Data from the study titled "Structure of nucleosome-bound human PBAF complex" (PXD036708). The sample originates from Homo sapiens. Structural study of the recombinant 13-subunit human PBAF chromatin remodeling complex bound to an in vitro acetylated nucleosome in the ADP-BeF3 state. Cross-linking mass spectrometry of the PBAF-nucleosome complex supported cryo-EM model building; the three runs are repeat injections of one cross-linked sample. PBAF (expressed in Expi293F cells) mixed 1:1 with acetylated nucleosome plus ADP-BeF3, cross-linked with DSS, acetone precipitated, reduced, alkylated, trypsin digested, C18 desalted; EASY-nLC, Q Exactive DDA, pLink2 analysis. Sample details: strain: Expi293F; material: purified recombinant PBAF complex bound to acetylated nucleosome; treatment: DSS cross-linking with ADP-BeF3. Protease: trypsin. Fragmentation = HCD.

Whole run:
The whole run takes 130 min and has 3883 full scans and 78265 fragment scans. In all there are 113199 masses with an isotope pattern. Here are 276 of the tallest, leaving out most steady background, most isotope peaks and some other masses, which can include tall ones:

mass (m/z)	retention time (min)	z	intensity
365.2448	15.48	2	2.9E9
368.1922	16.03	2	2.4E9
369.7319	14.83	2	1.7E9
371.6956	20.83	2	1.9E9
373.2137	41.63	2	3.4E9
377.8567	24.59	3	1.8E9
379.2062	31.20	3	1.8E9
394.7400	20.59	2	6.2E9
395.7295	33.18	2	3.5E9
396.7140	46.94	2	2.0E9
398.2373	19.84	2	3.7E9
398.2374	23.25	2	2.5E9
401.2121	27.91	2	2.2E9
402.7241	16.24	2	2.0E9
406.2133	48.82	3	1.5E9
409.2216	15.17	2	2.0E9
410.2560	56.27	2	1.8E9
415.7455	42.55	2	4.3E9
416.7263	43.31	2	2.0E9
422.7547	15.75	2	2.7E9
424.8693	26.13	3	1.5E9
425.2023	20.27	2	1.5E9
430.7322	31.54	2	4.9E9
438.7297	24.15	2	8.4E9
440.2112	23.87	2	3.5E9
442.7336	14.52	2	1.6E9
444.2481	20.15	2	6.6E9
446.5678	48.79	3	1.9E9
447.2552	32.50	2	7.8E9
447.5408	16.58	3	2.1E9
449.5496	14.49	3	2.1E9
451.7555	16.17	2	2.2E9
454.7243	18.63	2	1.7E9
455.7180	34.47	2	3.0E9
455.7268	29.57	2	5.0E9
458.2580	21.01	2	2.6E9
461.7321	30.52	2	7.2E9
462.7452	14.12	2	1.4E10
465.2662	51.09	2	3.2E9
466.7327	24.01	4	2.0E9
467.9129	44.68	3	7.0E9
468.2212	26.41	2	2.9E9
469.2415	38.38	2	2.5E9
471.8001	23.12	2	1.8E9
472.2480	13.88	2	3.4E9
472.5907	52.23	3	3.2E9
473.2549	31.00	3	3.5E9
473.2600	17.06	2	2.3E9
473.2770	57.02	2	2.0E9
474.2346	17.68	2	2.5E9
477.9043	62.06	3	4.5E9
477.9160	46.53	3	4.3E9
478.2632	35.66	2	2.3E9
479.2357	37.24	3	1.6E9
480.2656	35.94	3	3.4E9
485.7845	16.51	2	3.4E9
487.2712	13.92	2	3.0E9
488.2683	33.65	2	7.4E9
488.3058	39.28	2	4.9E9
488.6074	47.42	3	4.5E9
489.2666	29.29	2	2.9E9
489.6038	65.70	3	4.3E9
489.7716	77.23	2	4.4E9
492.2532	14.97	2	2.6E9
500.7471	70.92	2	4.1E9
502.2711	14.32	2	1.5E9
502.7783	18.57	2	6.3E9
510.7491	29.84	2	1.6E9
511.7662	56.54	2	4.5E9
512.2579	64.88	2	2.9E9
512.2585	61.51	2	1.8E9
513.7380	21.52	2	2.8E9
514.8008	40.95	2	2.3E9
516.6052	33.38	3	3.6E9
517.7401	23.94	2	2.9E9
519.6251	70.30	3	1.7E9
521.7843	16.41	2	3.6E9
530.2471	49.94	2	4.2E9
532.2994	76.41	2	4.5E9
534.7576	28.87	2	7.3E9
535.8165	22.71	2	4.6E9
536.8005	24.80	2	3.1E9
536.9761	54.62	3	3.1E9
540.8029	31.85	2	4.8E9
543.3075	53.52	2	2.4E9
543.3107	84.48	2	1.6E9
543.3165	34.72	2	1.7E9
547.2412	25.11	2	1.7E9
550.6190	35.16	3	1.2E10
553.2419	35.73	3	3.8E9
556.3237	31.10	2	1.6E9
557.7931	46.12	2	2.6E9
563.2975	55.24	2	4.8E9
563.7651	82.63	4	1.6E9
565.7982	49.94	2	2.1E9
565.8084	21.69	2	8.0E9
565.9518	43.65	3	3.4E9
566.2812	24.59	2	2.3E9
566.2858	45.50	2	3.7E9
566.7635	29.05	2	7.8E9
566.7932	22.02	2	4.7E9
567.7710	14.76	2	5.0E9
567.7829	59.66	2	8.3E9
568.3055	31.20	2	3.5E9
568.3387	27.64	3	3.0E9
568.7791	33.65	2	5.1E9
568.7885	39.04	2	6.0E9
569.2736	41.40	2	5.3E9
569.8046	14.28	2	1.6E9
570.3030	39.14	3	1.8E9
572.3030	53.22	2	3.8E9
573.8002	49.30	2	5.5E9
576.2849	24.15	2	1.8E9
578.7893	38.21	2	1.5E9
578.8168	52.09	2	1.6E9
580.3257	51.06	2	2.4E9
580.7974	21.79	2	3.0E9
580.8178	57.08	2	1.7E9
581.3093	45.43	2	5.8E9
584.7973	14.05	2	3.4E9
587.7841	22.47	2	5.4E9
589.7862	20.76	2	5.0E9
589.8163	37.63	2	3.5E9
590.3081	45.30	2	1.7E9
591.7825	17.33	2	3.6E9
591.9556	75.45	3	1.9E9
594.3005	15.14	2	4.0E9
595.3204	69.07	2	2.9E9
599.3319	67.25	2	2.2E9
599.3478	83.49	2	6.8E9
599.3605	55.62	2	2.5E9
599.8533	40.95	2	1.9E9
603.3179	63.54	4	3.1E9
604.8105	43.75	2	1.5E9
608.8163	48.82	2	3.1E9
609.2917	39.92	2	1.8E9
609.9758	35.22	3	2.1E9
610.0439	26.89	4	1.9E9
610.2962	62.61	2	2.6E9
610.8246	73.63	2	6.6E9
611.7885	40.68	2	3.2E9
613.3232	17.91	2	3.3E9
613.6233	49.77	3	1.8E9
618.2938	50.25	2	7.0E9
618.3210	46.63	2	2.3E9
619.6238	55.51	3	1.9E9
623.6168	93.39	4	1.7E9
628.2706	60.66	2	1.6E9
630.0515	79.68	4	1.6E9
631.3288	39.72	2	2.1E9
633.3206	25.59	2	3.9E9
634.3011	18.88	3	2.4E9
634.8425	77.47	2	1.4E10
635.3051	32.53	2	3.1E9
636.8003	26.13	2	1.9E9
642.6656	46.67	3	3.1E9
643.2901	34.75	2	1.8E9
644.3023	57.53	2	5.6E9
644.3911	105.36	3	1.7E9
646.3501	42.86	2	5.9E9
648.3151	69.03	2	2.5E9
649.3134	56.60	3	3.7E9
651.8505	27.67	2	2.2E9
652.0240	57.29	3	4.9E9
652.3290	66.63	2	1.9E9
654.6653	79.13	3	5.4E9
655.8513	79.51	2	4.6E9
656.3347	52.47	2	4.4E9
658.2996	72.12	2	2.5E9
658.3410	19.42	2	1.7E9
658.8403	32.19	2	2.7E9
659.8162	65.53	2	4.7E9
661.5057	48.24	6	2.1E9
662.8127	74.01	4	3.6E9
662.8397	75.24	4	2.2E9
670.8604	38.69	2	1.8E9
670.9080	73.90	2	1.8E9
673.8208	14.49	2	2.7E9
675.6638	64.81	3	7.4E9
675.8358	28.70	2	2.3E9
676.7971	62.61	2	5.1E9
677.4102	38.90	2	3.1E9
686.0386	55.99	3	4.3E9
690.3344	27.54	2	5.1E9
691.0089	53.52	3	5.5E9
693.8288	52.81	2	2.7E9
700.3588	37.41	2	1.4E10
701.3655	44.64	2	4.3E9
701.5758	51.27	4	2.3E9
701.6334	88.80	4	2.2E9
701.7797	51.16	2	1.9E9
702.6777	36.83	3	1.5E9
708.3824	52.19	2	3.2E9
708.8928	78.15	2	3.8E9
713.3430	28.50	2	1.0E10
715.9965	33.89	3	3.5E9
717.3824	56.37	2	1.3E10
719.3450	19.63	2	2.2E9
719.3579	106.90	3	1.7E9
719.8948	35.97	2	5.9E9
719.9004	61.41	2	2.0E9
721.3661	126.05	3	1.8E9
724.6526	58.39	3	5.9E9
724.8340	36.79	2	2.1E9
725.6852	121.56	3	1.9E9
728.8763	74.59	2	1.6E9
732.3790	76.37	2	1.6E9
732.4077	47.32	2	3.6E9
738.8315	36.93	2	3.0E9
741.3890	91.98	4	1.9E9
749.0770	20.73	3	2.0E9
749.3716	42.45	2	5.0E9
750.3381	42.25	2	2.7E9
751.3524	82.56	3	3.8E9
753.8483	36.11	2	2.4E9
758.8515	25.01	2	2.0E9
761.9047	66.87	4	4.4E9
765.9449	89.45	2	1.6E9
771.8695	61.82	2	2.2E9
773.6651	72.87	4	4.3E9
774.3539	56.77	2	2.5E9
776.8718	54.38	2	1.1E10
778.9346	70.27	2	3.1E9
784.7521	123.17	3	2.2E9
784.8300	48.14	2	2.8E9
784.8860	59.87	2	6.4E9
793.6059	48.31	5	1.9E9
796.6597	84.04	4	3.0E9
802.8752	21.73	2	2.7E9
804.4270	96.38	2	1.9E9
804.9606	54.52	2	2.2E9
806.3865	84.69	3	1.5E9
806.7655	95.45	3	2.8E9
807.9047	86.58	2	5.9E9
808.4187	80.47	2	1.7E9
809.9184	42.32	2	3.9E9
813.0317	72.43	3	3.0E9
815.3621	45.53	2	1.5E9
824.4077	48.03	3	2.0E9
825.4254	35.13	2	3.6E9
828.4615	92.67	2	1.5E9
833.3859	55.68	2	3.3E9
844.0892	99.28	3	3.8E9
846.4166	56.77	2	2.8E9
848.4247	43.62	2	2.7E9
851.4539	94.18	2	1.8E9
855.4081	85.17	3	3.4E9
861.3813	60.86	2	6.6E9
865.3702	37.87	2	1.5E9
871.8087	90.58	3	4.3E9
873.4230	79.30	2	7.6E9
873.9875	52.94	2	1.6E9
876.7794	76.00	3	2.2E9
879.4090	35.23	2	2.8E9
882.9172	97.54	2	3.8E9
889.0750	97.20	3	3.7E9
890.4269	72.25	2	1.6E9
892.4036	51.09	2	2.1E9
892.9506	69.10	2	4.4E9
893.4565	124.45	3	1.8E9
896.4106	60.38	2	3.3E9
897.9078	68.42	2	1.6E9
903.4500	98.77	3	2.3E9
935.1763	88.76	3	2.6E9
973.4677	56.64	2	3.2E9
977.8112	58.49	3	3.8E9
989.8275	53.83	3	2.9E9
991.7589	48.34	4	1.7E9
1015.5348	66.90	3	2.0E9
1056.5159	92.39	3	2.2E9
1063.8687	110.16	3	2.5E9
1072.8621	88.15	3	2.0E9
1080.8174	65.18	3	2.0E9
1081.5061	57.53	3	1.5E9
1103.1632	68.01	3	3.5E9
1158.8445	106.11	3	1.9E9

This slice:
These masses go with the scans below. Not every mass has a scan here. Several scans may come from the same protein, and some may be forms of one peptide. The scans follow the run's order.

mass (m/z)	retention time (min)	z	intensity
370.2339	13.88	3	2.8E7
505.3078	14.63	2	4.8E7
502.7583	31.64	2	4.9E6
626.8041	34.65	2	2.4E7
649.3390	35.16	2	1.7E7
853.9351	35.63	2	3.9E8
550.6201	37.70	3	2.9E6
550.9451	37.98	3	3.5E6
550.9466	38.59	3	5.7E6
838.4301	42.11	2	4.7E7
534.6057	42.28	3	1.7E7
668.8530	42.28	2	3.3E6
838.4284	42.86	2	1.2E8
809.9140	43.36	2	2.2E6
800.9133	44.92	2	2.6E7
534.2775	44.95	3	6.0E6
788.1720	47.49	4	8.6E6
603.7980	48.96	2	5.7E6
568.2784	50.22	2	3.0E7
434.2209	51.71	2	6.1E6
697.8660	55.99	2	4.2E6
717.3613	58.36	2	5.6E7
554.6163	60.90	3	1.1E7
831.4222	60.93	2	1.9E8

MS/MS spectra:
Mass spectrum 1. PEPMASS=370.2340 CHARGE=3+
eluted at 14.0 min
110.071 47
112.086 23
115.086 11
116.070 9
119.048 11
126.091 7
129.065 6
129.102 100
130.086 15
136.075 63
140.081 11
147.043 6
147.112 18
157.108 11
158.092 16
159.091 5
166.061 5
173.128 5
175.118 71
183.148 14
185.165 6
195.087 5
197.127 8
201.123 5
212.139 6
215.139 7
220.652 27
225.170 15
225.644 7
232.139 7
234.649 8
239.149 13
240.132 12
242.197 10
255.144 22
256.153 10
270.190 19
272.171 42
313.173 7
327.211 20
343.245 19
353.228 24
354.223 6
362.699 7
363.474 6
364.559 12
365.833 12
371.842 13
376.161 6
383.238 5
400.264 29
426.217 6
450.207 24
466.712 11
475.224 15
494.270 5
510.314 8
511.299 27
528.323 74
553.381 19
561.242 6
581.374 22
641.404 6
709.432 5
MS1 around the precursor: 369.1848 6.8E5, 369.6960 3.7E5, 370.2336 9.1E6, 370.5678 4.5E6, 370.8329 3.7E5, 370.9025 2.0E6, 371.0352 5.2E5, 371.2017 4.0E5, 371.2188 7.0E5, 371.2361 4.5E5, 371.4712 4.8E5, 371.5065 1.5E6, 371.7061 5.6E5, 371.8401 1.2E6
Fragment matches: {"y1": 175.118, "y2": 272.171, "y3": 400.264, "y4": 528.323, "y5": 641.404, "b2": 270.190, "b4++": 234.649, "b5": 581.374, "b6": 709.432, "y1-H2O": 157.108, "y1-NH3": 158.092, "y2-NH3": 255.144, "y3-NH3": 383.238, "y4-H2O": 510.314, "y4-NH3": 511.299, "y4-NH3++": 256.153, "b3-H2O": 353.228, "b4-H2O++": 225.644, "a2": 242.197, "a3": 343.245, "a5": 553.381, "precursor-NH3+++": 364.559, "Imm-R-NH3": 112.086}
Candidate: RITPIQKPR (prob. 99%)

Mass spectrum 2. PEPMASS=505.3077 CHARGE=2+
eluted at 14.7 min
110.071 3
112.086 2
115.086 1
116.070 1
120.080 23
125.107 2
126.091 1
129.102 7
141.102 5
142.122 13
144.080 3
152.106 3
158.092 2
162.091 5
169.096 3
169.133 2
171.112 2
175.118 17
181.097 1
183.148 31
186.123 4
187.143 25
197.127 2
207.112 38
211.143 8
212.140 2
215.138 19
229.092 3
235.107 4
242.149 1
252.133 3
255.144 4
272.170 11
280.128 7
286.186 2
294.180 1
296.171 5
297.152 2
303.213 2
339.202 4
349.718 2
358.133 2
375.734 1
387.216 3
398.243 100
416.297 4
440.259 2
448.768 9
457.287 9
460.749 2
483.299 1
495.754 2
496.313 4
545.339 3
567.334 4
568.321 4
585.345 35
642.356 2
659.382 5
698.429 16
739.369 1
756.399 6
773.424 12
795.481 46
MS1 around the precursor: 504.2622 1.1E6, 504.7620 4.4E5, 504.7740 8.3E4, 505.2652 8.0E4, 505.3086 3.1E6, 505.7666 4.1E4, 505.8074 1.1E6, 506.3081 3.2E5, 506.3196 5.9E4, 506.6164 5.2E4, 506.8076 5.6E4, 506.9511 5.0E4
Fragment matches: {"y1": 175.118, "y2": 272.170, "y3": 457.287, "y4": 585.345, "y5": 698.429, "y5++": 349.718, "y6": 795.481, "y6++": 398.243, "y7++": 448.768, "b2": 215.138, "y1-NH3": 158.092, "y2-NH3": 255.144, "y3-NH3": 440.259, "y4-H2O": 567.334, "y4-NH3": 568.321, "b2-H2O": 197.127, "b3-H2O": 294.180, "a2": 187.143, "internal PI-CO": 183.148, "internal PI": 211.143, "internal IQ": 242.149, "internal PIQ": 339.202, "Imm-R-NH3": 112.086}
Candidate: ITPIQK(cam)PR (prob. 90%)

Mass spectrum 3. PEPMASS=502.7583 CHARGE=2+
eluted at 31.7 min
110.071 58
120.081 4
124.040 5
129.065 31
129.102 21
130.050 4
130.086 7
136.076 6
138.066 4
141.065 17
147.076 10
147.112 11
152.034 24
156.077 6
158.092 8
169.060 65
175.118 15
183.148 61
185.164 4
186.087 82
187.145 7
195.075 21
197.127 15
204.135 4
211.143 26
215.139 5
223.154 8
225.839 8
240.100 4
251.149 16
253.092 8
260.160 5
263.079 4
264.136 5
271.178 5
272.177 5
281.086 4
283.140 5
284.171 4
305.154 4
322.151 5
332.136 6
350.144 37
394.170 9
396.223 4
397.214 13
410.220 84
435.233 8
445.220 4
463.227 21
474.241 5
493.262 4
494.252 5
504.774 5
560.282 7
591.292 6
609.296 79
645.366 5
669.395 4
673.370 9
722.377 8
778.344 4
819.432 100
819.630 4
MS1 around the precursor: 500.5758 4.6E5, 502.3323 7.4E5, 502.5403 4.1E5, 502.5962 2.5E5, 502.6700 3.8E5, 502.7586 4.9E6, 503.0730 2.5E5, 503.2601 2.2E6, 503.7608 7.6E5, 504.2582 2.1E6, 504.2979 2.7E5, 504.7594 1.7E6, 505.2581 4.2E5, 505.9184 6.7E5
Fragment matches: {"y1": 147.076, "y2": 260.160, "y3": 397.214, "y5": 609.296, "y5++": 305.154, "y6": 722.377, "y7": 819.432, "y7++": 410.220, "b2": 186.087, "b3": 283.140, "b4": 396.223, "y1-H2O": 129.065, "y1-NH3": 130.050, "b2-NH3": 169.060, "a2": 158.092, "precursor-NH3++": 494.252, "internal PL-CO": 183.148, "internal PL": 211.143, "internal HL-CO": 223.154, "internal HL": 251.149, "internal DH": 253.092, "internal PDH": 350.144, "internal LPDH": 463.227, "internal PLPDH": 560.282, "Imm-H": 110.071}
Candidate: GQPLPDHLQ (prob. 99%)

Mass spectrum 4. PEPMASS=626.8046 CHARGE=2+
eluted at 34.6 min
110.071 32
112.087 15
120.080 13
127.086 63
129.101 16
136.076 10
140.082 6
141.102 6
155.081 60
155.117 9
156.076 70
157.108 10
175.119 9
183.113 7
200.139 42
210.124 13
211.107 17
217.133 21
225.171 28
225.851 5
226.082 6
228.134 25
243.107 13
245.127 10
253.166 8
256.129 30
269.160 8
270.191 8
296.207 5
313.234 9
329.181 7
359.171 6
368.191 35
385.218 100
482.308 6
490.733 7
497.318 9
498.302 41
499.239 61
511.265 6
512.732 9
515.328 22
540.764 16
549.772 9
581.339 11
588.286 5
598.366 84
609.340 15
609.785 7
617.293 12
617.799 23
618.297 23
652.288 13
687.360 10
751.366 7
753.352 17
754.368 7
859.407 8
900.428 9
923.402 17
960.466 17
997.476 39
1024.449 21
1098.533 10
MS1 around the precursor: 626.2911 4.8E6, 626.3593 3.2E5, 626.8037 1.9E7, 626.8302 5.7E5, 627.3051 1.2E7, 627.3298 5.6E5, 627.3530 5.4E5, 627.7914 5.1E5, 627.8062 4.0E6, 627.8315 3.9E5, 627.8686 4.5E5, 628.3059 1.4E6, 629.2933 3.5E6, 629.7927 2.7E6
Fragment matches: {"y1": 156.076, "y2": 269.160, "y4": 511.265, "y6": 753.352, "y7": 900.428, "y8": 997.476, "y8++": 499.239, "y9": 1098.533, "y9++": 549.772, "b2": 155.081, "b3": 256.129, "y8-NH3++": 490.733, "y9-H2O++": 540.764, "a2": 127.086, "a3": 228.134, "precursor-H2O++": 617.799, "precursor-NH3++": 618.297, "internal PF-CO": 217.133, "internal NQ": 243.107, "internal PF": 245.127, "internal PFN": 359.171, "Imm-H": 110.071, "Imm-F": 120.080}
Candidate: GPTPFNQNQLH (prob. 99%)

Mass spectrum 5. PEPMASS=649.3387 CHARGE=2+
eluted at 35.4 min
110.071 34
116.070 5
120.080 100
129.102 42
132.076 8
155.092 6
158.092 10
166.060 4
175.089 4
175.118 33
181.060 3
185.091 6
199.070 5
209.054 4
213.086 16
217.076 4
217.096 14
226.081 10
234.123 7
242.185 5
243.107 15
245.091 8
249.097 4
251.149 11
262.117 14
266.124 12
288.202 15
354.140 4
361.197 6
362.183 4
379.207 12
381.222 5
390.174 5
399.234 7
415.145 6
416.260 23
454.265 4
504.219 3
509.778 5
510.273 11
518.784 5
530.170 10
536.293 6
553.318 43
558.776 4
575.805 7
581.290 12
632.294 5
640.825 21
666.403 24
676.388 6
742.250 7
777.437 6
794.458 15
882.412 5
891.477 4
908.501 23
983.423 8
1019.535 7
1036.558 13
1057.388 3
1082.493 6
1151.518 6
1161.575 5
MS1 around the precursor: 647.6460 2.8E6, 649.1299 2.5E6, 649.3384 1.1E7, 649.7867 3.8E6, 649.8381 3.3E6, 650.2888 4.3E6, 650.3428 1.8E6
Fragment matches: {"y1": 175.118, "y2": 288.202, "y3": 416.260, "y4": 553.318, "y5": 666.403, "y6": 794.458, "y7": 908.501, "y8": 1036.558, "y8++": 518.784, "y9++": 575.805, "b2": 262.117, "b3": 390.174, "b4": 504.219, "b7": 882.412, "y1-NH3": 158.092, "y3-NH3": 399.234, "y4-NH3": 536.293, "y6-NH3": 777.437, "y7-NH3": 891.477, "y8-NH3": 1019.535, "y8-NH3++": 510.273, "b2-NH3": 245.091, "a2": 234.123, "a3": 362.183, "precursor-NH3++": 640.825, "internal NQ": 243.107, "internal LH": 251.149, "internal HQ": 266.124, "internal QLH": 379.207, "Imm-H": 110.071, "Imm-F": 120.080}
Candidate: FNQNQLHQLR (prob. 99%)

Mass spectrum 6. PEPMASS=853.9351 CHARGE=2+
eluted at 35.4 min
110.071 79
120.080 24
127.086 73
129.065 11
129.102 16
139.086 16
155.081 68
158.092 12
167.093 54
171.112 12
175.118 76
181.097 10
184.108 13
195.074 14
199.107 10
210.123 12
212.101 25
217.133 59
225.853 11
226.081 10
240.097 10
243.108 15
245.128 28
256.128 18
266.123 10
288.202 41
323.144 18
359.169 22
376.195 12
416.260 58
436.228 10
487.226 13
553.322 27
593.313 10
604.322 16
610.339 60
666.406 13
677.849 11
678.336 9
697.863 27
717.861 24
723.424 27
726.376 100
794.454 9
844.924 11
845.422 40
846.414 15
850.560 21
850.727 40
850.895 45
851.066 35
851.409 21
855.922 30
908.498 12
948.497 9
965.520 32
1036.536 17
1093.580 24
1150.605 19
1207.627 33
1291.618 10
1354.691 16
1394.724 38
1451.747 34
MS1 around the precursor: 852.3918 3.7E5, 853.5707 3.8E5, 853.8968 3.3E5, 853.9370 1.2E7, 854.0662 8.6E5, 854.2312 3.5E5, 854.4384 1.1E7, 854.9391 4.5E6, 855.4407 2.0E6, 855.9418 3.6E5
Compared with scan 5, the neutral mass is about 409.19 Da heavier. The peaks in common include scan 5's y1, y2 and y3. Shifted by that mass: that scan's b7 to 1291.618 (b11 here).
Fragment matches: {"y1": 175.118, "y2": 288.202, "y3": 416.260, "y4": 610.339, "y5": 723.424, "y7": 965.520, "y8": 1093.580, "y9": 1207.627, "y9++": 604.322, "y10": 1354.691, "y10++": 677.849, "y11": 1451.747, "y11++": 726.376, "b2": 155.081, "b3": 256.128, "b11": 1291.618, "y1-NH3": 158.092, "y4-NH3": 593.313, "y7-NH3": 948.497, "y11-NH3++": 717.861, "a2": 127.086, "precursor-H2O++": 844.924, "precursor-NH3++": 845.422, "internal PT-CO": 171.112, "internal PT-H2O": 181.097, "internal PT": 199.107, "internal PF-CO": 217.133, "internal NQ": 243.108, "internal PF": 245.128, "internal H(cam)Q": 323.144, "internal PFN": 359.169, "internal QLH(cam)": 436.228, "internal PFNQ": 487.226, "Imm-H": 110.071, "Imm-F": 120.080}
Candidate: GPTPFNQNQLH(cam)QLR (prob. 75%); else other (prob. 25%)

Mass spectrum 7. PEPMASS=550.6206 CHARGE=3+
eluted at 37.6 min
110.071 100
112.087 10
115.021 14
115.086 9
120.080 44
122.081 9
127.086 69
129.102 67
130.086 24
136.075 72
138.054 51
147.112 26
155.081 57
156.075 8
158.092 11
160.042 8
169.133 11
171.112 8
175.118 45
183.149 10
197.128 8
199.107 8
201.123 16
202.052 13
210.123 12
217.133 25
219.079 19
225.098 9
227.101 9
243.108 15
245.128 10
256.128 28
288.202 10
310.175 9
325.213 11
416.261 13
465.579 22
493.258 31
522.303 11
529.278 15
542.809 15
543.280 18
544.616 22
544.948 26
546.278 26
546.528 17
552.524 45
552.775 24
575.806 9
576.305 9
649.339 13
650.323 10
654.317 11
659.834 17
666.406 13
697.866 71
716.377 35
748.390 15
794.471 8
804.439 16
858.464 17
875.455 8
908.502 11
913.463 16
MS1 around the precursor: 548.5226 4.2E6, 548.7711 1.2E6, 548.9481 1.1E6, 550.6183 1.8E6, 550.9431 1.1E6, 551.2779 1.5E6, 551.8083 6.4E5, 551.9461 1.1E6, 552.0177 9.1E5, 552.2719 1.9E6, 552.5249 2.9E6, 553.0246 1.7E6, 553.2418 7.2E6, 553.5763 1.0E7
Compared with scan 5, this peptide measures about 352.18 Da heavier. Shared peaks include that scan's y1, y2, y3, y5, y7 and y9++.
Fragment matches: {"y1": 175.118, "y2": 288.202, "y3": 416.261, "y5": 666.406, "y7": 908.502, "y9++": 575.806, "y10++": 649.339, "y11++": 697.866, "y11+++": 465.579, "y12++": 748.390, "b2": 155.081, "b3": 256.128, "y1-NH3": 158.092, "a2": 127.086, "precursor-H2O+++": 544.616, "precursor-NH3+++": 544.948, "Imm-H": 110.071, "Imm-R-NH3": 112.087, "Imm-F": 120.080, "y9++ isotope": 576.305}
Candidate: GPTPFNQNQLHQLR (prob. 99%)

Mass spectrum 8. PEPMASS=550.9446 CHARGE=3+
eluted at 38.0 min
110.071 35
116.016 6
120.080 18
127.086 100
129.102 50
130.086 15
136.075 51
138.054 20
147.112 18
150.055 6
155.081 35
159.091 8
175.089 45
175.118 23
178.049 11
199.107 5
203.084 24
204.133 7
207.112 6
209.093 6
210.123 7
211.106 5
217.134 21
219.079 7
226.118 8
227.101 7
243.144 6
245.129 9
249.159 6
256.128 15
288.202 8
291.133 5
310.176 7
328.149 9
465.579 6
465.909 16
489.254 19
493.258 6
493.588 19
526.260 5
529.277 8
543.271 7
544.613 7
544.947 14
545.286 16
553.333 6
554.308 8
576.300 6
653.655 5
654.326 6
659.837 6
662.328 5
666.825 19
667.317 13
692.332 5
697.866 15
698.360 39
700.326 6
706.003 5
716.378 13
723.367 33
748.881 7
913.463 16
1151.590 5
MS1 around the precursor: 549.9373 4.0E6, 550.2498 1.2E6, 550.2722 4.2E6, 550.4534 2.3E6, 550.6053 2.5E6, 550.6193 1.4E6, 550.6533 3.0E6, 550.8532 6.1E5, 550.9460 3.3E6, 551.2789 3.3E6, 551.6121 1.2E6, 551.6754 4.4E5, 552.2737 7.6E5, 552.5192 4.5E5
Fragment matches: {"y1": 175.118, "y2": 288.202, "y4": 554.308, "y9": 1151.590, "y9++": 576.300, "y11++": 698.360, "y11+++": 465.909, "y12++": 748.881, "b2": 155.081, "b3": 256.128, "a2": 127.086, "precursor-H2O+++": 544.947, "Imm-H": 110.071, "Imm-F": 120.080, "precursor-H2O+++ isotope": 545.286}
Candidate: GPTPFNQNQLHQ(deam)LR (prob. 20%); else GPTPFN(deam)QNQLHQLR (prob. 10%); else GPTPFNQN(deam)QLHQLR (prob. 10%); else other (prob. 60%)

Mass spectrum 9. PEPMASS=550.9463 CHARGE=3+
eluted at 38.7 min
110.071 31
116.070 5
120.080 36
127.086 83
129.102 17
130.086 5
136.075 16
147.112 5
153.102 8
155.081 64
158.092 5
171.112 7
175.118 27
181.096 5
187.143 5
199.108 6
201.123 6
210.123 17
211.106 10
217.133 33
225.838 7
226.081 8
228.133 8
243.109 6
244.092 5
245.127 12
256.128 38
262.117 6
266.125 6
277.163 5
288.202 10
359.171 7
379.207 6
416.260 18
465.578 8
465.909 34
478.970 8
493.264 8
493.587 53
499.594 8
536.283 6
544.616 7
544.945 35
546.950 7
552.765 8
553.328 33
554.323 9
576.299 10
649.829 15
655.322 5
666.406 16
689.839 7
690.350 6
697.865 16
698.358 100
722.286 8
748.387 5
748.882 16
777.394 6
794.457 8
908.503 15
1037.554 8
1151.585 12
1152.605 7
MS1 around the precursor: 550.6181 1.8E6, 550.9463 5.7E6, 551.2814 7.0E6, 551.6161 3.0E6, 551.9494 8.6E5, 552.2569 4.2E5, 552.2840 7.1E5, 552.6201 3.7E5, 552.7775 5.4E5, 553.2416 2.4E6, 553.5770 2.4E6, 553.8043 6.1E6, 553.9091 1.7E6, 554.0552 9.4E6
Relative to scan 7, this peptide measures about 0.98 Da heavier. Recurring here: scan 7's b2, b3, y1, y2, y3, y5 and y7. Shifted by that mass, divided by the ion's charge: that scan's y9++ to 576.299, y10++ to 649.829, y11++ to 698.358, y11+++ to 465.909, y12++ to 748.882.
Fragment matches: {"y1": 175.118, "y2": 288.202, "y3": 416.260, "y4++": 277.163, "y5": 666.406, "y6": 794.457, "y7": 908.503, "y9": 1151.585, "y9++": 576.299, "y10++": 649.829, "y11++": 698.358, "y11+++": 465.909, "y12++": 748.882, "b2": 155.081, "b3": 256.128, "y1-NH3": 158.092, "y11-NH3++": 689.839, "a2": 127.086, "a3": 228.133, "precursor-H2O+++": 544.945, "internal PT-CO": 171.112, "internal PT-H2O": 181.096, "internal PT": 199.108, "internal PF-CO": 217.133, "internal QN": 243.109, "internal N(deam)Q": 244.092, "internal PF": 245.127, "internal HQ": 266.125, "internal QLH": 379.207, "Imm-H": 110.071, "Imm-F": 120.080}
Candidate: GPTPFN(deam)QNQLHQLR (prob. 55%); else GPTPFNQ(deam)NQLHQLR (prob. 40%)

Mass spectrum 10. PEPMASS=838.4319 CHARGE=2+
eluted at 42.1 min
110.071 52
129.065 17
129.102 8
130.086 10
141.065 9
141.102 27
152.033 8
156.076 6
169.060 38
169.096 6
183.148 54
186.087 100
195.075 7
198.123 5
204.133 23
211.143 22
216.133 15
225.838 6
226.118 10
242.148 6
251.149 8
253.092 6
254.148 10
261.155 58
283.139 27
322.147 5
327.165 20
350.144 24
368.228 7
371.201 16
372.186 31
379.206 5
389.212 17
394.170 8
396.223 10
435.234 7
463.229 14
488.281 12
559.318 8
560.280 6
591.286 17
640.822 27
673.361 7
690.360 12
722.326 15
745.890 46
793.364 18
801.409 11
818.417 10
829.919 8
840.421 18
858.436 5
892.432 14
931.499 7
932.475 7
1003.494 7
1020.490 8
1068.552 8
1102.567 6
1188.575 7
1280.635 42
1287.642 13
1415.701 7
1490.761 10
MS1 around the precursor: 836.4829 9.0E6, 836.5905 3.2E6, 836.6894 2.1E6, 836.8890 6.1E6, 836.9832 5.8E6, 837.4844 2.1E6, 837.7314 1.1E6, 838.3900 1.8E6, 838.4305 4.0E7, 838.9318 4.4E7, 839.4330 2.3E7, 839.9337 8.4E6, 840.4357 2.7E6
Fragment matches: -
Candidate: none found

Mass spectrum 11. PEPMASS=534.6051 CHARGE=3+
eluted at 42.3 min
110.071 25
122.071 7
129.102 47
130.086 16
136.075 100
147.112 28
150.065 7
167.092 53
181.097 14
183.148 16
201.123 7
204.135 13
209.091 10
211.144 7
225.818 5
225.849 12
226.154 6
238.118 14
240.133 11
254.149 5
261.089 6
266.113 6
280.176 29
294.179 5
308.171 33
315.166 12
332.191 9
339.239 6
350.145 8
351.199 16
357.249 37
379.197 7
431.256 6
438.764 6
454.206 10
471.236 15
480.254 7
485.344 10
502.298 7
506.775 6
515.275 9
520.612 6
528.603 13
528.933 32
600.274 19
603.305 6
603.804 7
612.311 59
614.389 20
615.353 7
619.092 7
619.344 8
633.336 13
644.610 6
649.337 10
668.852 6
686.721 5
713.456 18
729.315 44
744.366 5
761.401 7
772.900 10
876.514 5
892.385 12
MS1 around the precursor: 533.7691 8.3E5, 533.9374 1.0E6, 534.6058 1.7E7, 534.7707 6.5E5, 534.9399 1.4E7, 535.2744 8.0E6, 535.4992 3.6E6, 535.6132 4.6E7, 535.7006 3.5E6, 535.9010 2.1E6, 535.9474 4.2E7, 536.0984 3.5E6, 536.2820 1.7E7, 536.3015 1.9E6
Fragment matches: {"y1": 147.112, "y2": 204.135, "y3": 332.191, "y4": 431.256, "y5": 502.298, "y6": 633.336, "y7": 761.401, "y11++": 612.311, "y12++": 668.852, "y14++": 772.900, "b3": 266.113, "b4": 379.197, "y1-H2O": 129.102, "y1-NH3": 130.086, "y3-NH3": 315.166, "y7-NH3": 744.366, "y11-H2O++": 603.305, "y11-NH3++": 603.804, "a3": 238.118, "a4": 351.199, "precursor-H2O+++": 528.603, "precursor-NH3+++": 528.933, "internal PDH": 350.145, "Imm-H": 110.071}
Candidate: GQ(-nh3)PLPDHLQMAVQGK (prob. 70%); else other (prob. 30%)

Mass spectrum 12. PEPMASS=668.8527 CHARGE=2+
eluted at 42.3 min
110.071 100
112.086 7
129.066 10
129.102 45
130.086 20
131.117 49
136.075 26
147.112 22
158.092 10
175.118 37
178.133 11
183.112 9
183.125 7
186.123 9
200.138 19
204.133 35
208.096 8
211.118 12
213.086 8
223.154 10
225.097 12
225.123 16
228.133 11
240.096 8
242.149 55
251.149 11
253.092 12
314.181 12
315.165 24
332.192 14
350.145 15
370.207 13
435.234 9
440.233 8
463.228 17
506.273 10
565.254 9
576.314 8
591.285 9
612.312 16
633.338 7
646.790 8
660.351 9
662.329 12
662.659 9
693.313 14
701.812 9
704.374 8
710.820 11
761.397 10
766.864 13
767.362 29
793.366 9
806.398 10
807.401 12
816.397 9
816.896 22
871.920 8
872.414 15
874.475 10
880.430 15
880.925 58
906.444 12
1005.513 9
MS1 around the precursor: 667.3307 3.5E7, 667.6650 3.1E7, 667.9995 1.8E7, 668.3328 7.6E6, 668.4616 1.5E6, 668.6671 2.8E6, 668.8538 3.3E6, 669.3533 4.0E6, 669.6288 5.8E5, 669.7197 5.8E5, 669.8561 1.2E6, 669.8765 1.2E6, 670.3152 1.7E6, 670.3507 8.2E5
Fragment matches: {"y1": 147.112, "y2": 204.133, "y3": 332.192, "y6": 633.338, "y7": 761.397, "y8": 874.475, "y9++": 506.273, "y11++": 612.312, "b4": 463.228, "b5": 576.314, "b6": 704.374, "b8": 906.444, "b9": 1005.513, "y1-H2O": 129.102, "y1-NH3": 130.086, "y2-H2O": 186.123, "y3-H2O": 314.181, "y3-NH3": 315.165, "a4": 435.234, "internal PDH": 350.145, "internal PDHLQ": 591.285, "Imm-H": 110.071}
Candidate: LPDHLQMAVQGK (prob. 99%)

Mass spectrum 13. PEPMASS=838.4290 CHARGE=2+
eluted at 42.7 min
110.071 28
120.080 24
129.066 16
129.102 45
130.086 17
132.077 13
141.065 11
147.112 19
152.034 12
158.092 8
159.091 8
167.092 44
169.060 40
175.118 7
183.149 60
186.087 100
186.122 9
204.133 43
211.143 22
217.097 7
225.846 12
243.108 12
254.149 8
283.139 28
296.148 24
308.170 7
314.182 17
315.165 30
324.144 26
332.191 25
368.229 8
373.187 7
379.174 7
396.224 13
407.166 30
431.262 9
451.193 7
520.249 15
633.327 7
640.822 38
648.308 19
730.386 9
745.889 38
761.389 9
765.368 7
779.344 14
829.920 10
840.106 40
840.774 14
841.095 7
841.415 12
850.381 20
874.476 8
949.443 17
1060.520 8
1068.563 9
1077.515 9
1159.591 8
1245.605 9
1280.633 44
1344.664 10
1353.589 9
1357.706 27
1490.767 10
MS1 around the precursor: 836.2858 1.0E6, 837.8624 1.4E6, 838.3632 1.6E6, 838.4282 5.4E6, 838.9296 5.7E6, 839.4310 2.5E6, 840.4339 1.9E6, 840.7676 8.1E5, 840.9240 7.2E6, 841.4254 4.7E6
Relative to scan 12, the neutral mass is about 339.15 Da heavier. Shared peaks include scan 12's y1, y2, y3, y6, y7 and y8. Shifted by that mass: that scan's b8 to 1245.605 (b11 here), b9 to 1344.664 (b12 here).
Fragment matches: {"y1": 147.112, "y2": 204.133, "y3": 332.191, "y4": 431.262, "y6": 633.327, "y7": 761.389, "y8": 874.476, "y9": 1068.563, "y11": 1280.633, "y11++": 640.822, "y13": 1490.767, "y13++": 745.889, "b2": 186.087, "b3": 283.139, "b4": 396.224, "b11": 1245.605, "b12": 1344.664, "b14++": 765.368, "y1-H2O": 129.102, "y1-NH3": 130.086, "y2-H2O": 186.122, "y3-H2O": 314.182, "y3-NH3": 315.165, "b2-NH3": 169.060, "a2": 158.092, "a4": 368.229, "precursor-NH3++": 829.920, "internal PL-CO": 183.149, "internal PL": 211.143, "internal H(cam)L": 308.170, "internal LQM": 373.187, "internal PDH(cam)": 407.166, "internal LPDH(cam)": 520.249, "internal PDH(cam)LQ": 648.308, "internal PLPDH(cam)L": 730.386, "internal PDH(cam)LQM": 779.344, "Imm-H": 110.071}
Candidate: GQPLPDH(cam)LQMAVQGK (prob. 75%); else other (prob. 25%)

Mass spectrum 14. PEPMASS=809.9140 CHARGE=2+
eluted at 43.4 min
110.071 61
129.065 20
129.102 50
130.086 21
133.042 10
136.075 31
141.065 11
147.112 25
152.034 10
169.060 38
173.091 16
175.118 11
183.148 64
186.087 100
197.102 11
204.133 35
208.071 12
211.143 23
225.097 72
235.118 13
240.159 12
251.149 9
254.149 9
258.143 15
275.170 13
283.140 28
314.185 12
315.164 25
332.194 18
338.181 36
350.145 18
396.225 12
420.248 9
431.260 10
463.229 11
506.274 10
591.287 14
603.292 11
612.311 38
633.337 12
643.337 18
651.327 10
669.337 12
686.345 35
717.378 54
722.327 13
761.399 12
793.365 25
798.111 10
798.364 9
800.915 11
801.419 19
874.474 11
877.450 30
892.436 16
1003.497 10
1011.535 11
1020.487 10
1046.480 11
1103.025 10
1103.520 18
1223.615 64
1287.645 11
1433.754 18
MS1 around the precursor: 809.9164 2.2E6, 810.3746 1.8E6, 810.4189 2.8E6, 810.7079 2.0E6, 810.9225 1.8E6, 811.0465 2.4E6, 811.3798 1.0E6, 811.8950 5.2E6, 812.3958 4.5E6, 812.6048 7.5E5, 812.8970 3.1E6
Against scan 12, this peptide measures about 282.12 Da heavier. Shared peaks include that scan's y1, y2, y3, y6, y7, y8, y9++ and y11++. Moved by the same mass: that scan's b9 to 1287.645 (b12 here).
Fragment matches: {"y1": 147.112, "y2": 204.133, "y3": 332.194, "y4": 431.260, "y6": 633.337, "y7": 761.399, "y8": 874.474, "y9": 1011.535, "y9++": 506.274, "y11": 1223.615, "y11++": 612.311, "y13": 1433.754, "y13++": 717.378, "b2": 186.087, "b3": 283.140, "b4": 396.225, "b12": 1287.645, "y1-H2O": 129.102, "y1-NH3": 130.086, "y3-NH3": 315.164, "b2-NH3": 169.060, "precursor-H2O++": 800.915, "internal PL-CO": 183.148, "internal PL": 211.143, "internal HL": 251.149, "internal PDH": 350.145, "internal LPDH": 463.229, "internal PDHLQ": 591.287, "internal PDHLQM": 722.327, "Imm-H": 110.071, "precursor-H2O++ isotope": 801.419}
Candidate: GQPLPDHLQMAVQGK (prob. 99%)
Another precursor seems to contribute: SHLMSLYSAC(cam)SSEVPHGPVDQK (3+), giving b2 225.097, y2 275.170, b3 338.181, y6 643.337, b6 669.337, y8 877.450

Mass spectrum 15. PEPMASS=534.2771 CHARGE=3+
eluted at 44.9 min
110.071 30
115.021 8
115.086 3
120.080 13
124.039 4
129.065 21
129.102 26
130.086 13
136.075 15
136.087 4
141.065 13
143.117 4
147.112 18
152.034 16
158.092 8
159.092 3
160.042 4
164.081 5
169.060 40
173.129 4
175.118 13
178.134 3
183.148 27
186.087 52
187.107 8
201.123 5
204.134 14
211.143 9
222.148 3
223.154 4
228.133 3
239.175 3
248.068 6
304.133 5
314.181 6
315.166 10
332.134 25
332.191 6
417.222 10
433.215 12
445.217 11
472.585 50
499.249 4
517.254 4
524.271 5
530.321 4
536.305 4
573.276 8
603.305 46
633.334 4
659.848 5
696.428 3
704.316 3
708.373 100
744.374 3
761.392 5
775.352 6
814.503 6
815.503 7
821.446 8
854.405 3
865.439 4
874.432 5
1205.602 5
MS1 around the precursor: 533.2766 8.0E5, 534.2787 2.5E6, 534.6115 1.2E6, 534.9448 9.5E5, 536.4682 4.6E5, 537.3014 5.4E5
Relative to scan 14, this peptide measures about 18.00 Da lighter. The peaks in common include that scan's b2, y1, y2, y3, y6 and y7. Moved by the same mass, divided by the ion's charge: that scan's y11 to 1205.602, y11++ to 603.305, y13++ to 708.373.
Fragment matches: {"y1": 147.112, "y2": 204.134, "y3": 332.191, "y6": 633.334, "y7": 761.392, "y11": 1205.602, "y11++": 603.305, "y12++": 659.848, "y13++": 708.373, "y13+++": 472.585, "b2": 186.087, "y1-H2O": 129.102, "y1-NH3": 130.086, "y2-NH3": 187.107, "y3-H2O": 314.181, "y3-NH3": 315.166, "y7-NH3": 744.374, "b2-NH3": 169.060, "a2": 158.092, "internal PL-CO": 183.148, "internal PL": 211.143, "internal VQ": 228.133, "internal PD(-h2o)H": 332.134, "internal LPD(-h2o)H": 445.217, "internal PD(-h2o)HLQ": 573.276, "internal PD(-h2o)HLQM": 704.316, "Imm-H": 110.071}
Candidate: GQPLPD(-h2o)HLQMAVQGK (prob. 85%); else other (prob. 15%)

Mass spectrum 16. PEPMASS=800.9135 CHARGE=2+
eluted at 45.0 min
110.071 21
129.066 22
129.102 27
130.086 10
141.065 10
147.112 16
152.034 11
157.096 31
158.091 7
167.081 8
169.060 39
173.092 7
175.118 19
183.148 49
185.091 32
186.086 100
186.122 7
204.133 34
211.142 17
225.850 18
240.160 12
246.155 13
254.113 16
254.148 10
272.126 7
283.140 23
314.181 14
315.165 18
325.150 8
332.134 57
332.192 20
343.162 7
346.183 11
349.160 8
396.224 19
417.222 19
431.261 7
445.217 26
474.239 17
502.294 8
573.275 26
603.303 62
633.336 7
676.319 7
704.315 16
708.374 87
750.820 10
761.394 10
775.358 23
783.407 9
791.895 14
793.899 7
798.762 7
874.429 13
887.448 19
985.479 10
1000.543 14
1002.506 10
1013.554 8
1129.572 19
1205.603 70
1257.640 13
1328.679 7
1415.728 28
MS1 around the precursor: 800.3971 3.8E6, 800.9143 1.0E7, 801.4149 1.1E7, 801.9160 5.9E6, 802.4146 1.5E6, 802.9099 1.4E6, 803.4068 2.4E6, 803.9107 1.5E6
Same neutral mass as scan 15, in a different charge state and at about the same time. Recurring here: that scan's y1, y2, y3, y6, y7, y11, y11++ and y13++.
Fragment matches: {"y1": 147.112, "y2": 204.133, "y3": 332.192, "y4": 431.261, "y5": 502.294, "y6": 633.336, "y7": 761.394, "y11": 1205.603, "y11++": 603.303, "y13": 1415.728, "y13++": 708.374, "b2": 186.086, "b3": 283.140, "b4": 396.224, "y1-H2O": 129.102, "y1-NH3": 130.086, "y2-H2O": 186.122, "y3-H2O": 314.181, "y3-NH3": 315.165, "b2-NH3": 169.060, "a2": 158.091, "internal PL-CO": 183.148, "internal PL": 211.142, "internal PD(-h2o)H": 332.134, "internal LPD(-h2o)H": 445.217, "internal PD(-h2o)HLQ": 573.275, "internal PD(-h2o)HLQM": 704.315, "Imm-H": 110.071}
Candidate: GQPLPD(-h2o)HLQMAVQGK (prob. 85%); else other (prob. 15%)

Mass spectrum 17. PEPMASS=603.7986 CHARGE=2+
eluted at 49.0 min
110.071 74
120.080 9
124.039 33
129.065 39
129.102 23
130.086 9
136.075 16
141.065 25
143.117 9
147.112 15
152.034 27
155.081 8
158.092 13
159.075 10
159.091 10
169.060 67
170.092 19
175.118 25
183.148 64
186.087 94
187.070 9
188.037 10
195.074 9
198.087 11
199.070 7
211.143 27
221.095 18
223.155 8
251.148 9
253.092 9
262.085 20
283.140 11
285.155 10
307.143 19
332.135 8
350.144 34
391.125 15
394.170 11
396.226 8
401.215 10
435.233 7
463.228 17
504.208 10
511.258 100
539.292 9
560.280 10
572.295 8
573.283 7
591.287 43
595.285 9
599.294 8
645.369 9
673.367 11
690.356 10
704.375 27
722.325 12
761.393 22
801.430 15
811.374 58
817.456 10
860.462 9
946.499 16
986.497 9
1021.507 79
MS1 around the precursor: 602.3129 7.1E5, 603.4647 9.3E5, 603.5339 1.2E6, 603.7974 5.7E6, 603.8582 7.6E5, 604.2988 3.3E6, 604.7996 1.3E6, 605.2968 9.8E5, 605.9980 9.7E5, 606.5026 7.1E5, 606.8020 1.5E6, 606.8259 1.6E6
Compared with scan 3, this peptide measures about 202.08 Da heavier. Recurring here: that scan's b2, b3 and b4. Shifted by that mass, divided by the ion's charge: scan 3's y3 to 599.294 (y5 here), y5 to 811.374 (y7 here), y7 to 1021.507 (y9 here), y7++ to 511.258 (y9++ here).
Fragment matches: {"y2": 221.095, "y5": 599.294, "y7": 811.374, "y9": 1021.507, "y9++": 511.258, "b2": 186.087, "b3": 283.140, "b4": 396.226, "b9": 986.497, "b2-NH3": 169.060, "a2": 158.092, "precursor-NH3++": 595.285, "internal PL-CO": 183.148, "internal PL": 211.143, "internal HL-CO": 223.155, "internal HL": 251.148, "internal DH": 253.092, "internal PDH": 350.144, "internal LPDH": 463.228, "internal PLPDH": 560.280, "internal PDHLQ": 591.287, "internal PLPDHL": 673.367, "internal PDHLQM": 722.325, "Imm-H": 110.071}
Candidate: GQPLPDHLQMA (prob. 95%)

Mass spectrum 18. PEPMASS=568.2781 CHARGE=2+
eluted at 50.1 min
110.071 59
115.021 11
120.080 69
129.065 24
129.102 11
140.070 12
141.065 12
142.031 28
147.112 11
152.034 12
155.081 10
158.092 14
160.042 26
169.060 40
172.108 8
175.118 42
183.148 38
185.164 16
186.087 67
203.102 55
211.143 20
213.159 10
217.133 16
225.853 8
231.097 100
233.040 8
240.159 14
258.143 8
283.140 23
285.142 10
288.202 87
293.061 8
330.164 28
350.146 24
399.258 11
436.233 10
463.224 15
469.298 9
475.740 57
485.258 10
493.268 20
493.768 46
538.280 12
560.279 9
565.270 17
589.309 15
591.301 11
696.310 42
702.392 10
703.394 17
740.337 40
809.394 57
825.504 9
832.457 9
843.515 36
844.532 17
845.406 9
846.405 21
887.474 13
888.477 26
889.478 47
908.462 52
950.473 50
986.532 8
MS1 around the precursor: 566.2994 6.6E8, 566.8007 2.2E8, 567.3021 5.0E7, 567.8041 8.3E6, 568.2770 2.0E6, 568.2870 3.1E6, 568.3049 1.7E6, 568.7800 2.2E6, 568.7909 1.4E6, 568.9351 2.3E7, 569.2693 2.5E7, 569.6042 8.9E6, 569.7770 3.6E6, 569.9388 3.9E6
Compared with scan 17, the neutral mass is about 71.04 Da lighter. Recurring here: scan 17's b2 and b3. Shifted by that mass, divided by the ion's charge: scan 17's y7 to 740.337 (y6 here), y9 to 950.473 (y8 here), y9++ to 475.740 (y8++ here).
Fragment matches: {"y6": 740.337, "y8": 950.473, "y8++": 475.740, "b2": 186.087, "b3": 283.140, "b2-NH3": 169.060, "a2": 158.092, "internal PDH": 350.146, "internal PLPDH": 560.279, "Imm-H": 110.071}
Candidate: GQPLPDHLQM (prob. 60%); else other (prob. 40%)

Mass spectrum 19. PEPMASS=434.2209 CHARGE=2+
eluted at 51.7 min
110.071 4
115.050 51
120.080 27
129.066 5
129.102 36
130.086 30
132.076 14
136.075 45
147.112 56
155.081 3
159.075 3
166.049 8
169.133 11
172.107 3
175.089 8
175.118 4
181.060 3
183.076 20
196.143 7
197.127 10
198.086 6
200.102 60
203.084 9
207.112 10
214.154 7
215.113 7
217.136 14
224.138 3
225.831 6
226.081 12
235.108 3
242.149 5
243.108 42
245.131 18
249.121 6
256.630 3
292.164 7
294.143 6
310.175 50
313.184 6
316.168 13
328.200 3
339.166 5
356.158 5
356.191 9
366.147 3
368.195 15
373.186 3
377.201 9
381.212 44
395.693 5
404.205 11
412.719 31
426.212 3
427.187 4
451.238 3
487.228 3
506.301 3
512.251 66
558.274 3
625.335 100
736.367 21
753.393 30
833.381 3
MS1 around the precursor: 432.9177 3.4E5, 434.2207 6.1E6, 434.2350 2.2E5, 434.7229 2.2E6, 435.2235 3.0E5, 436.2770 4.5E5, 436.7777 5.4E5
Fragment matches: {"y1": 147.112, "y2": 310.175, "y3": 381.212, "y4": 512.251, "y4++": 256.630, "y5": 625.335, "y6": 753.393, "y6++": 377.201, "b1": 115.050, "b2": 243.108, "b3": 356.191, "b4": 487.228, "b5": 558.274, "y1-H2O": 129.102, "y1-NH3": 130.086, "y2-H2O": 292.164, "y6-NH3": 736.367, "b2-NH3": 226.081, "b3-NH3": 339.166, "a2": 215.113, "a3": 328.200, "internal MA-CO": 175.089, "internal MA": 203.084, "internal AY-CO": 207.112, "internal QI-CO": 214.154, "internal IM-CO": 217.136, "internal AY": 235.108, "internal QI": 242.149, "internal IM": 245.131, "internal IMA": 316.168, "internal MAY": 366.147, "internal QIM": 373.186, "Imm-Y": 136.075}
Candidate: (carb)-AQIMAYK (prob. 80%); else other (prob. 20%)

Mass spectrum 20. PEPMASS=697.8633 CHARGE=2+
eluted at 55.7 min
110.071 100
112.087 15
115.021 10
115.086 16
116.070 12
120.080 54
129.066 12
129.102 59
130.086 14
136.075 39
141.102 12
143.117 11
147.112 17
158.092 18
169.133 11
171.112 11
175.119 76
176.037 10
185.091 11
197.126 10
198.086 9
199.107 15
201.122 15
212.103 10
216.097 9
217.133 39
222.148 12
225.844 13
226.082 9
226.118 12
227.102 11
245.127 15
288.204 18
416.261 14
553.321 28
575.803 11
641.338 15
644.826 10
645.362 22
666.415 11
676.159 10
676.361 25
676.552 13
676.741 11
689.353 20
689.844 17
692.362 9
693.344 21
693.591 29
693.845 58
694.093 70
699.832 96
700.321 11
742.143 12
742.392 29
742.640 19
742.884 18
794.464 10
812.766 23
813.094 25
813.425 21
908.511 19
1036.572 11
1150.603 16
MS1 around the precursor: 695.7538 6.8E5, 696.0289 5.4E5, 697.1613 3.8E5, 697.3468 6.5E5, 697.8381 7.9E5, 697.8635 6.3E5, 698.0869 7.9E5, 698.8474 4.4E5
Against scan 5, the neutral mass is about 97.05 Da heavier. Shared peaks include scan 5's y2, y3, y4, y5, y6, y7, y8 and y9++.
Fragment matches: {"y1": 175.119, "y2": 288.204, "y3": 416.261, "y4": 553.321, "y5": 666.415, "y6": 794.464, "y7": 908.511, "y8": 1036.572, "y9": 1150.603, "y9++": 575.803, "b2": 245.127, "y1-NH3": 158.092, "a2": 217.133, "precursor-NH3++": 689.353, "Imm-H": 110.071, "Imm-R-NH3": 112.087, "Imm-F": 120.080}
Candidate: PFNQNQLHQLR (prob. 99%)

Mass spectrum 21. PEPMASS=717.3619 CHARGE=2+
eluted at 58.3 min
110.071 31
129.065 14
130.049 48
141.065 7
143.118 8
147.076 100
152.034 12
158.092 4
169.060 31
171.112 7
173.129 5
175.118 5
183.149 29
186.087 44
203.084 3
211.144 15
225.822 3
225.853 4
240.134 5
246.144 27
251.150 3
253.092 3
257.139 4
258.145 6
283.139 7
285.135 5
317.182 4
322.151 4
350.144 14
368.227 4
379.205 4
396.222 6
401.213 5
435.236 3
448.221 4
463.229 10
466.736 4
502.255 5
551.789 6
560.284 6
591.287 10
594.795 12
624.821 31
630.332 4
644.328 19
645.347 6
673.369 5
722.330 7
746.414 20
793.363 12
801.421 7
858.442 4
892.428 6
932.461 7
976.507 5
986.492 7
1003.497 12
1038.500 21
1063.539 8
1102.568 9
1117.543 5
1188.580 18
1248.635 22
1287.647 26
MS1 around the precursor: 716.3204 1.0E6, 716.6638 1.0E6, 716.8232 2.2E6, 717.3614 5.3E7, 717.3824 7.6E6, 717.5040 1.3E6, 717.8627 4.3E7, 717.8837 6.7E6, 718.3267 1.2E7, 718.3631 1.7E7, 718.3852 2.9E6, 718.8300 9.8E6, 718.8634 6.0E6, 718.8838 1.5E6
Relative to scan 14, this peptide measures about 185.10 Da lighter. Recurring here: that scan's b2, b3, b4 and b12. Moved by the same mass, divided by the ion's charge: that scan's y11 to 1038.500 (y9 here), y13 to 1248.635 (y11 here), y13++ to 624.821 (y11++ here).
Fragment matches: {"y1": 147.076, "y2": 246.144, "y3": 317.182, "y4": 448.221, "y9": 1038.500, "y11": 1248.635, "y11++": 624.821, "b2": 186.087, "b3": 283.139, "b4": 396.222, "b8": 858.442, "b10": 1117.543, "b11": 1188.580, "b11++": 594.795, "b12": 1287.647, "b12++": 644.328, "y1-H2O": 129.065, "y1-NH3": 130.049, "b2-NH3": 169.060, "a2": 158.092, "a4": 368.227, "internal AV-CO": 143.118, "internal AV": 171.112, "internal PL-CO": 183.149, "internal MA": 203.084, "internal PL": 211.144, "internal HL": 251.150, "internal DH": 253.092, "internal PDH": 350.144, "internal HLQ": 379.205, "internal LPDH": 463.229, "internal PLPDH": 560.284, "internal PDHLQ": 591.287, "internal PLPDHL": 673.369, "internal PDHLQM": 722.330, "Imm-H": 110.071}
Candidate: GQPLPDHLQMAVQ (prob. 99%)

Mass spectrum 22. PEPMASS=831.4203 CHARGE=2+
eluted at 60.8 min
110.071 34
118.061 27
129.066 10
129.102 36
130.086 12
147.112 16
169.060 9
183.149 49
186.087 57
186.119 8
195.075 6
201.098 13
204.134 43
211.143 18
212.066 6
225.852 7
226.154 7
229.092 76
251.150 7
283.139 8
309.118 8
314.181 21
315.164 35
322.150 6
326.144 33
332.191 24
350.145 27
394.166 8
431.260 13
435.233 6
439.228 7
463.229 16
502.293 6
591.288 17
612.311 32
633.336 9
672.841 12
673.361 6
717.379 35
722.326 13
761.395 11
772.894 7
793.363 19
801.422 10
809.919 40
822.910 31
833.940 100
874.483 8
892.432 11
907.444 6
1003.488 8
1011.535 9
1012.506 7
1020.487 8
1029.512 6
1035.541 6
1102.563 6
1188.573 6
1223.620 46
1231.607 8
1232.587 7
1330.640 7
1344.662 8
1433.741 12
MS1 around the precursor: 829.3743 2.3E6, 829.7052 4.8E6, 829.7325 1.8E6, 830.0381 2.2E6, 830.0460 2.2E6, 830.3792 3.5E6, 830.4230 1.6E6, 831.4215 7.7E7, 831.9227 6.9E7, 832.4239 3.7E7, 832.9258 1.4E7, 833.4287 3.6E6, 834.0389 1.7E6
Against scan 14, this peptide measures about 43.01 Da heavier. Shared peaks include scan 14's y6, y7, y8, y9, y11, y11++, y13 and y13++. Moved by the same mass: that scan's b2 to 229.092, b3 to 326.144, b4 to 439.228, b12 to 1330.640.
Fragment matches: {"y1": 147.112, "y2": 204.134, "y3": 332.191, "y4": 431.260, "y5": 502.293, "y6": 633.336, "y7": 761.395, "y8": 874.483, "y9": 1011.535, "y11": 1223.620, "y11++": 612.311, "y13": 1433.741, "y13++": 717.379, "b2": 229.092, "b3": 326.144, "b4": 439.228, "b9": 1029.512, "b12": 1330.640, "y1-H2O": 129.102, "y1-NH3": 130.086, "y3-H2O": 314.181, "y3-NH3": 315.164, "y14-NH3++": 772.894, "b2-NH3": 212.066, "b3-NH3": 309.118, "a2": 201.098, "precursor-NH3++": 822.910, "internal PL-CO": 183.149, "internal QG": 186.087, "internal PL": 211.143, "internal HL": 251.150, "internal PDH": 350.145, "internal LPDH": 463.229, "internal PDHLQ": 591.288, "internal PLPDHL": 673.361, "internal PDHLQM": 722.326, "Imm-H": 110.071}
Candidate: (carb)-GQPLPDHLQMAVQGK (prob. 80%); else other (prob. 20%)

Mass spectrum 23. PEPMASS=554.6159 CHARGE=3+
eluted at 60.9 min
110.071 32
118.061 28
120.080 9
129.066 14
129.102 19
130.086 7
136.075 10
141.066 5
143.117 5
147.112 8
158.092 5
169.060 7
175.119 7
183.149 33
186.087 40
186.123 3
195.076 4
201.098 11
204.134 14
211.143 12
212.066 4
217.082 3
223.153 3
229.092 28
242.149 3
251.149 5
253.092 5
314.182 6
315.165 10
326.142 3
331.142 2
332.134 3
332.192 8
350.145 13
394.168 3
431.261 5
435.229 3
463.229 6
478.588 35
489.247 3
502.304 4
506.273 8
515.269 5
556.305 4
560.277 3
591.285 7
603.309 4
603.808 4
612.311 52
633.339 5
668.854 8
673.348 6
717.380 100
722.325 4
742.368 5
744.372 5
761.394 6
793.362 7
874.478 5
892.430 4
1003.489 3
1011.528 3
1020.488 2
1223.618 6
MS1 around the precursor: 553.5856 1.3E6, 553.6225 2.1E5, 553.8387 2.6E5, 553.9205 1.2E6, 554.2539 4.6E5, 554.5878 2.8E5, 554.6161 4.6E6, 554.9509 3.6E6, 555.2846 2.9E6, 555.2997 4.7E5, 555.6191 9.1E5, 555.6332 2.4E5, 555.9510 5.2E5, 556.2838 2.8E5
Compared with scan 14, the neutral mass is about 43.01 Da heavier. Recurring here: scan 14's y6, y7, y8, y9, y9++, y11, y11++ and y13++. Shifted by that mass: scan 14's b2 to 229.092.
Fragment matches: {"y1": 147.112, "y2": 204.134, "y3": 332.192, "y4": 431.261, "y6": 633.339, "y7": 761.394, "y8": 874.478, "y9": 1011.528, "y9++": 506.273, "y11": 1223.618, "y11++": 612.311, "y12++": 668.854, "y13++": 717.380, "y13+++": 478.588, "b2": 229.092, "b3": 326.142, "y1-H2O": 129.102, "y1-NH3": 130.086, "y2-H2O": 186.123, "y3-H2O": 314.182, "y3-NH3": 315.165, "y7-NH3": 744.372, "y11-H2O++": 603.309, "b2-NH3": 212.066, "a2": 201.098, "internal QG-CO": 158.092, "internal PL-CO": 183.149, "internal QG": 186.087, "internal PL": 211.143, "internal HL-CO": 223.153, "internal LQ": 242.149, "internal HL": 251.149, "internal DH": 253.092, "internal QMA": 331.142, "internal PDH": 350.145, "internal LPDH": 463.229, "internal PLPDH": 560.277, "internal PDHLQ": 591.285, "internal PDHLQM": 722.325, "Imm-H": 110.071, "y11-H2O++ isotope": 603.808}
Candidate: (carb)-GQPLPDHLQMAVQGK (prob. 80%); else other (prob. 20%)

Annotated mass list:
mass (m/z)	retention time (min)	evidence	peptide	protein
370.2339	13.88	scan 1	RITPIQKPR	SMARCA4
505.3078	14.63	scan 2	ITPIQK(cam)PR	SMARCA4
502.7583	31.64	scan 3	GQPLPDHLQ	SMARCA4
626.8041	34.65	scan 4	GPTPFNQNQLH	SMARCA4
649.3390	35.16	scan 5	FNQNQLHQLR	SMARCA4
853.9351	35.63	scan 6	GPTPFNQNQLH(cam)QLR (uncertain)	SMARCA4, if the peptide is right
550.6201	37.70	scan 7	GPTPFNQNQLHQLR	SMARCA4
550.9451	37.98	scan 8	GPTPFNQNQLHQ(deam)LR (only a guess)	SMARCA4, if the peptide is right
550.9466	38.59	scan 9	GPTPFN(deam)QNQLHQLR (site uncertain)	SMARCA4
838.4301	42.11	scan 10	no label	-
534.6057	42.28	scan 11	GQ(-nh3)PLPDHLQMAVQGK (uncertain)	SMARCA4, if the peptide is right
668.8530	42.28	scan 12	LPDHLQMAVQGK	SMARCA4
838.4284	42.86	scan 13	GQPLPDH(cam)LQMAVQGK (uncertain)	SMARCA4, if the peptide is right
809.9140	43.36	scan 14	GQPLPDHLQMAVQGK	SMARCA4
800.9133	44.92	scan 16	GQPLPD(-h2o)HLQMAVQGK	SMARCA4
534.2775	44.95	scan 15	GQPLPD(-h2o)HLQMAVQGK	SMARCA4
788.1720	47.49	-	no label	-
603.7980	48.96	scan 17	GQPLPDHLQMA	SMARCA4
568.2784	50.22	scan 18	GQPLPDHLQM (uncertain)	SMARCA4, if the peptide is right
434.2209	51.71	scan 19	(carb)-AQIMAYK (uncertain)	SMARCA4, if the peptide is right
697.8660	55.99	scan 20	PFNQNQLHQLR	SMARCA4
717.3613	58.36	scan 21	GQPLPDHLQMAVQ	SMARCA4
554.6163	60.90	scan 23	(carb)-GQPLPDHLQMAVQGK (uncertain)	SMARCA4, if the peptide is right
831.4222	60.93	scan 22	(carb)-GQPLPDHLQMAVQGK (uncertain)	SMARCA4, if the peptide is right

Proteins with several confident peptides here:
- Scans 1, 2, 3, 4, 5, 7, 9, 12, 14, 15, 16, 17, 20 and 21: 11 peptides of SWI/SNF-related matrix-associated actin-dependent regulator of chromatin subfamily A member 4 (SMARCA4, P51532). These scans cover residues 168-181, 193-207 and 351-359 of its 1647 residues. Scans 6, 8, 11, 13, 18, 19, 22 and 23 may belong here too.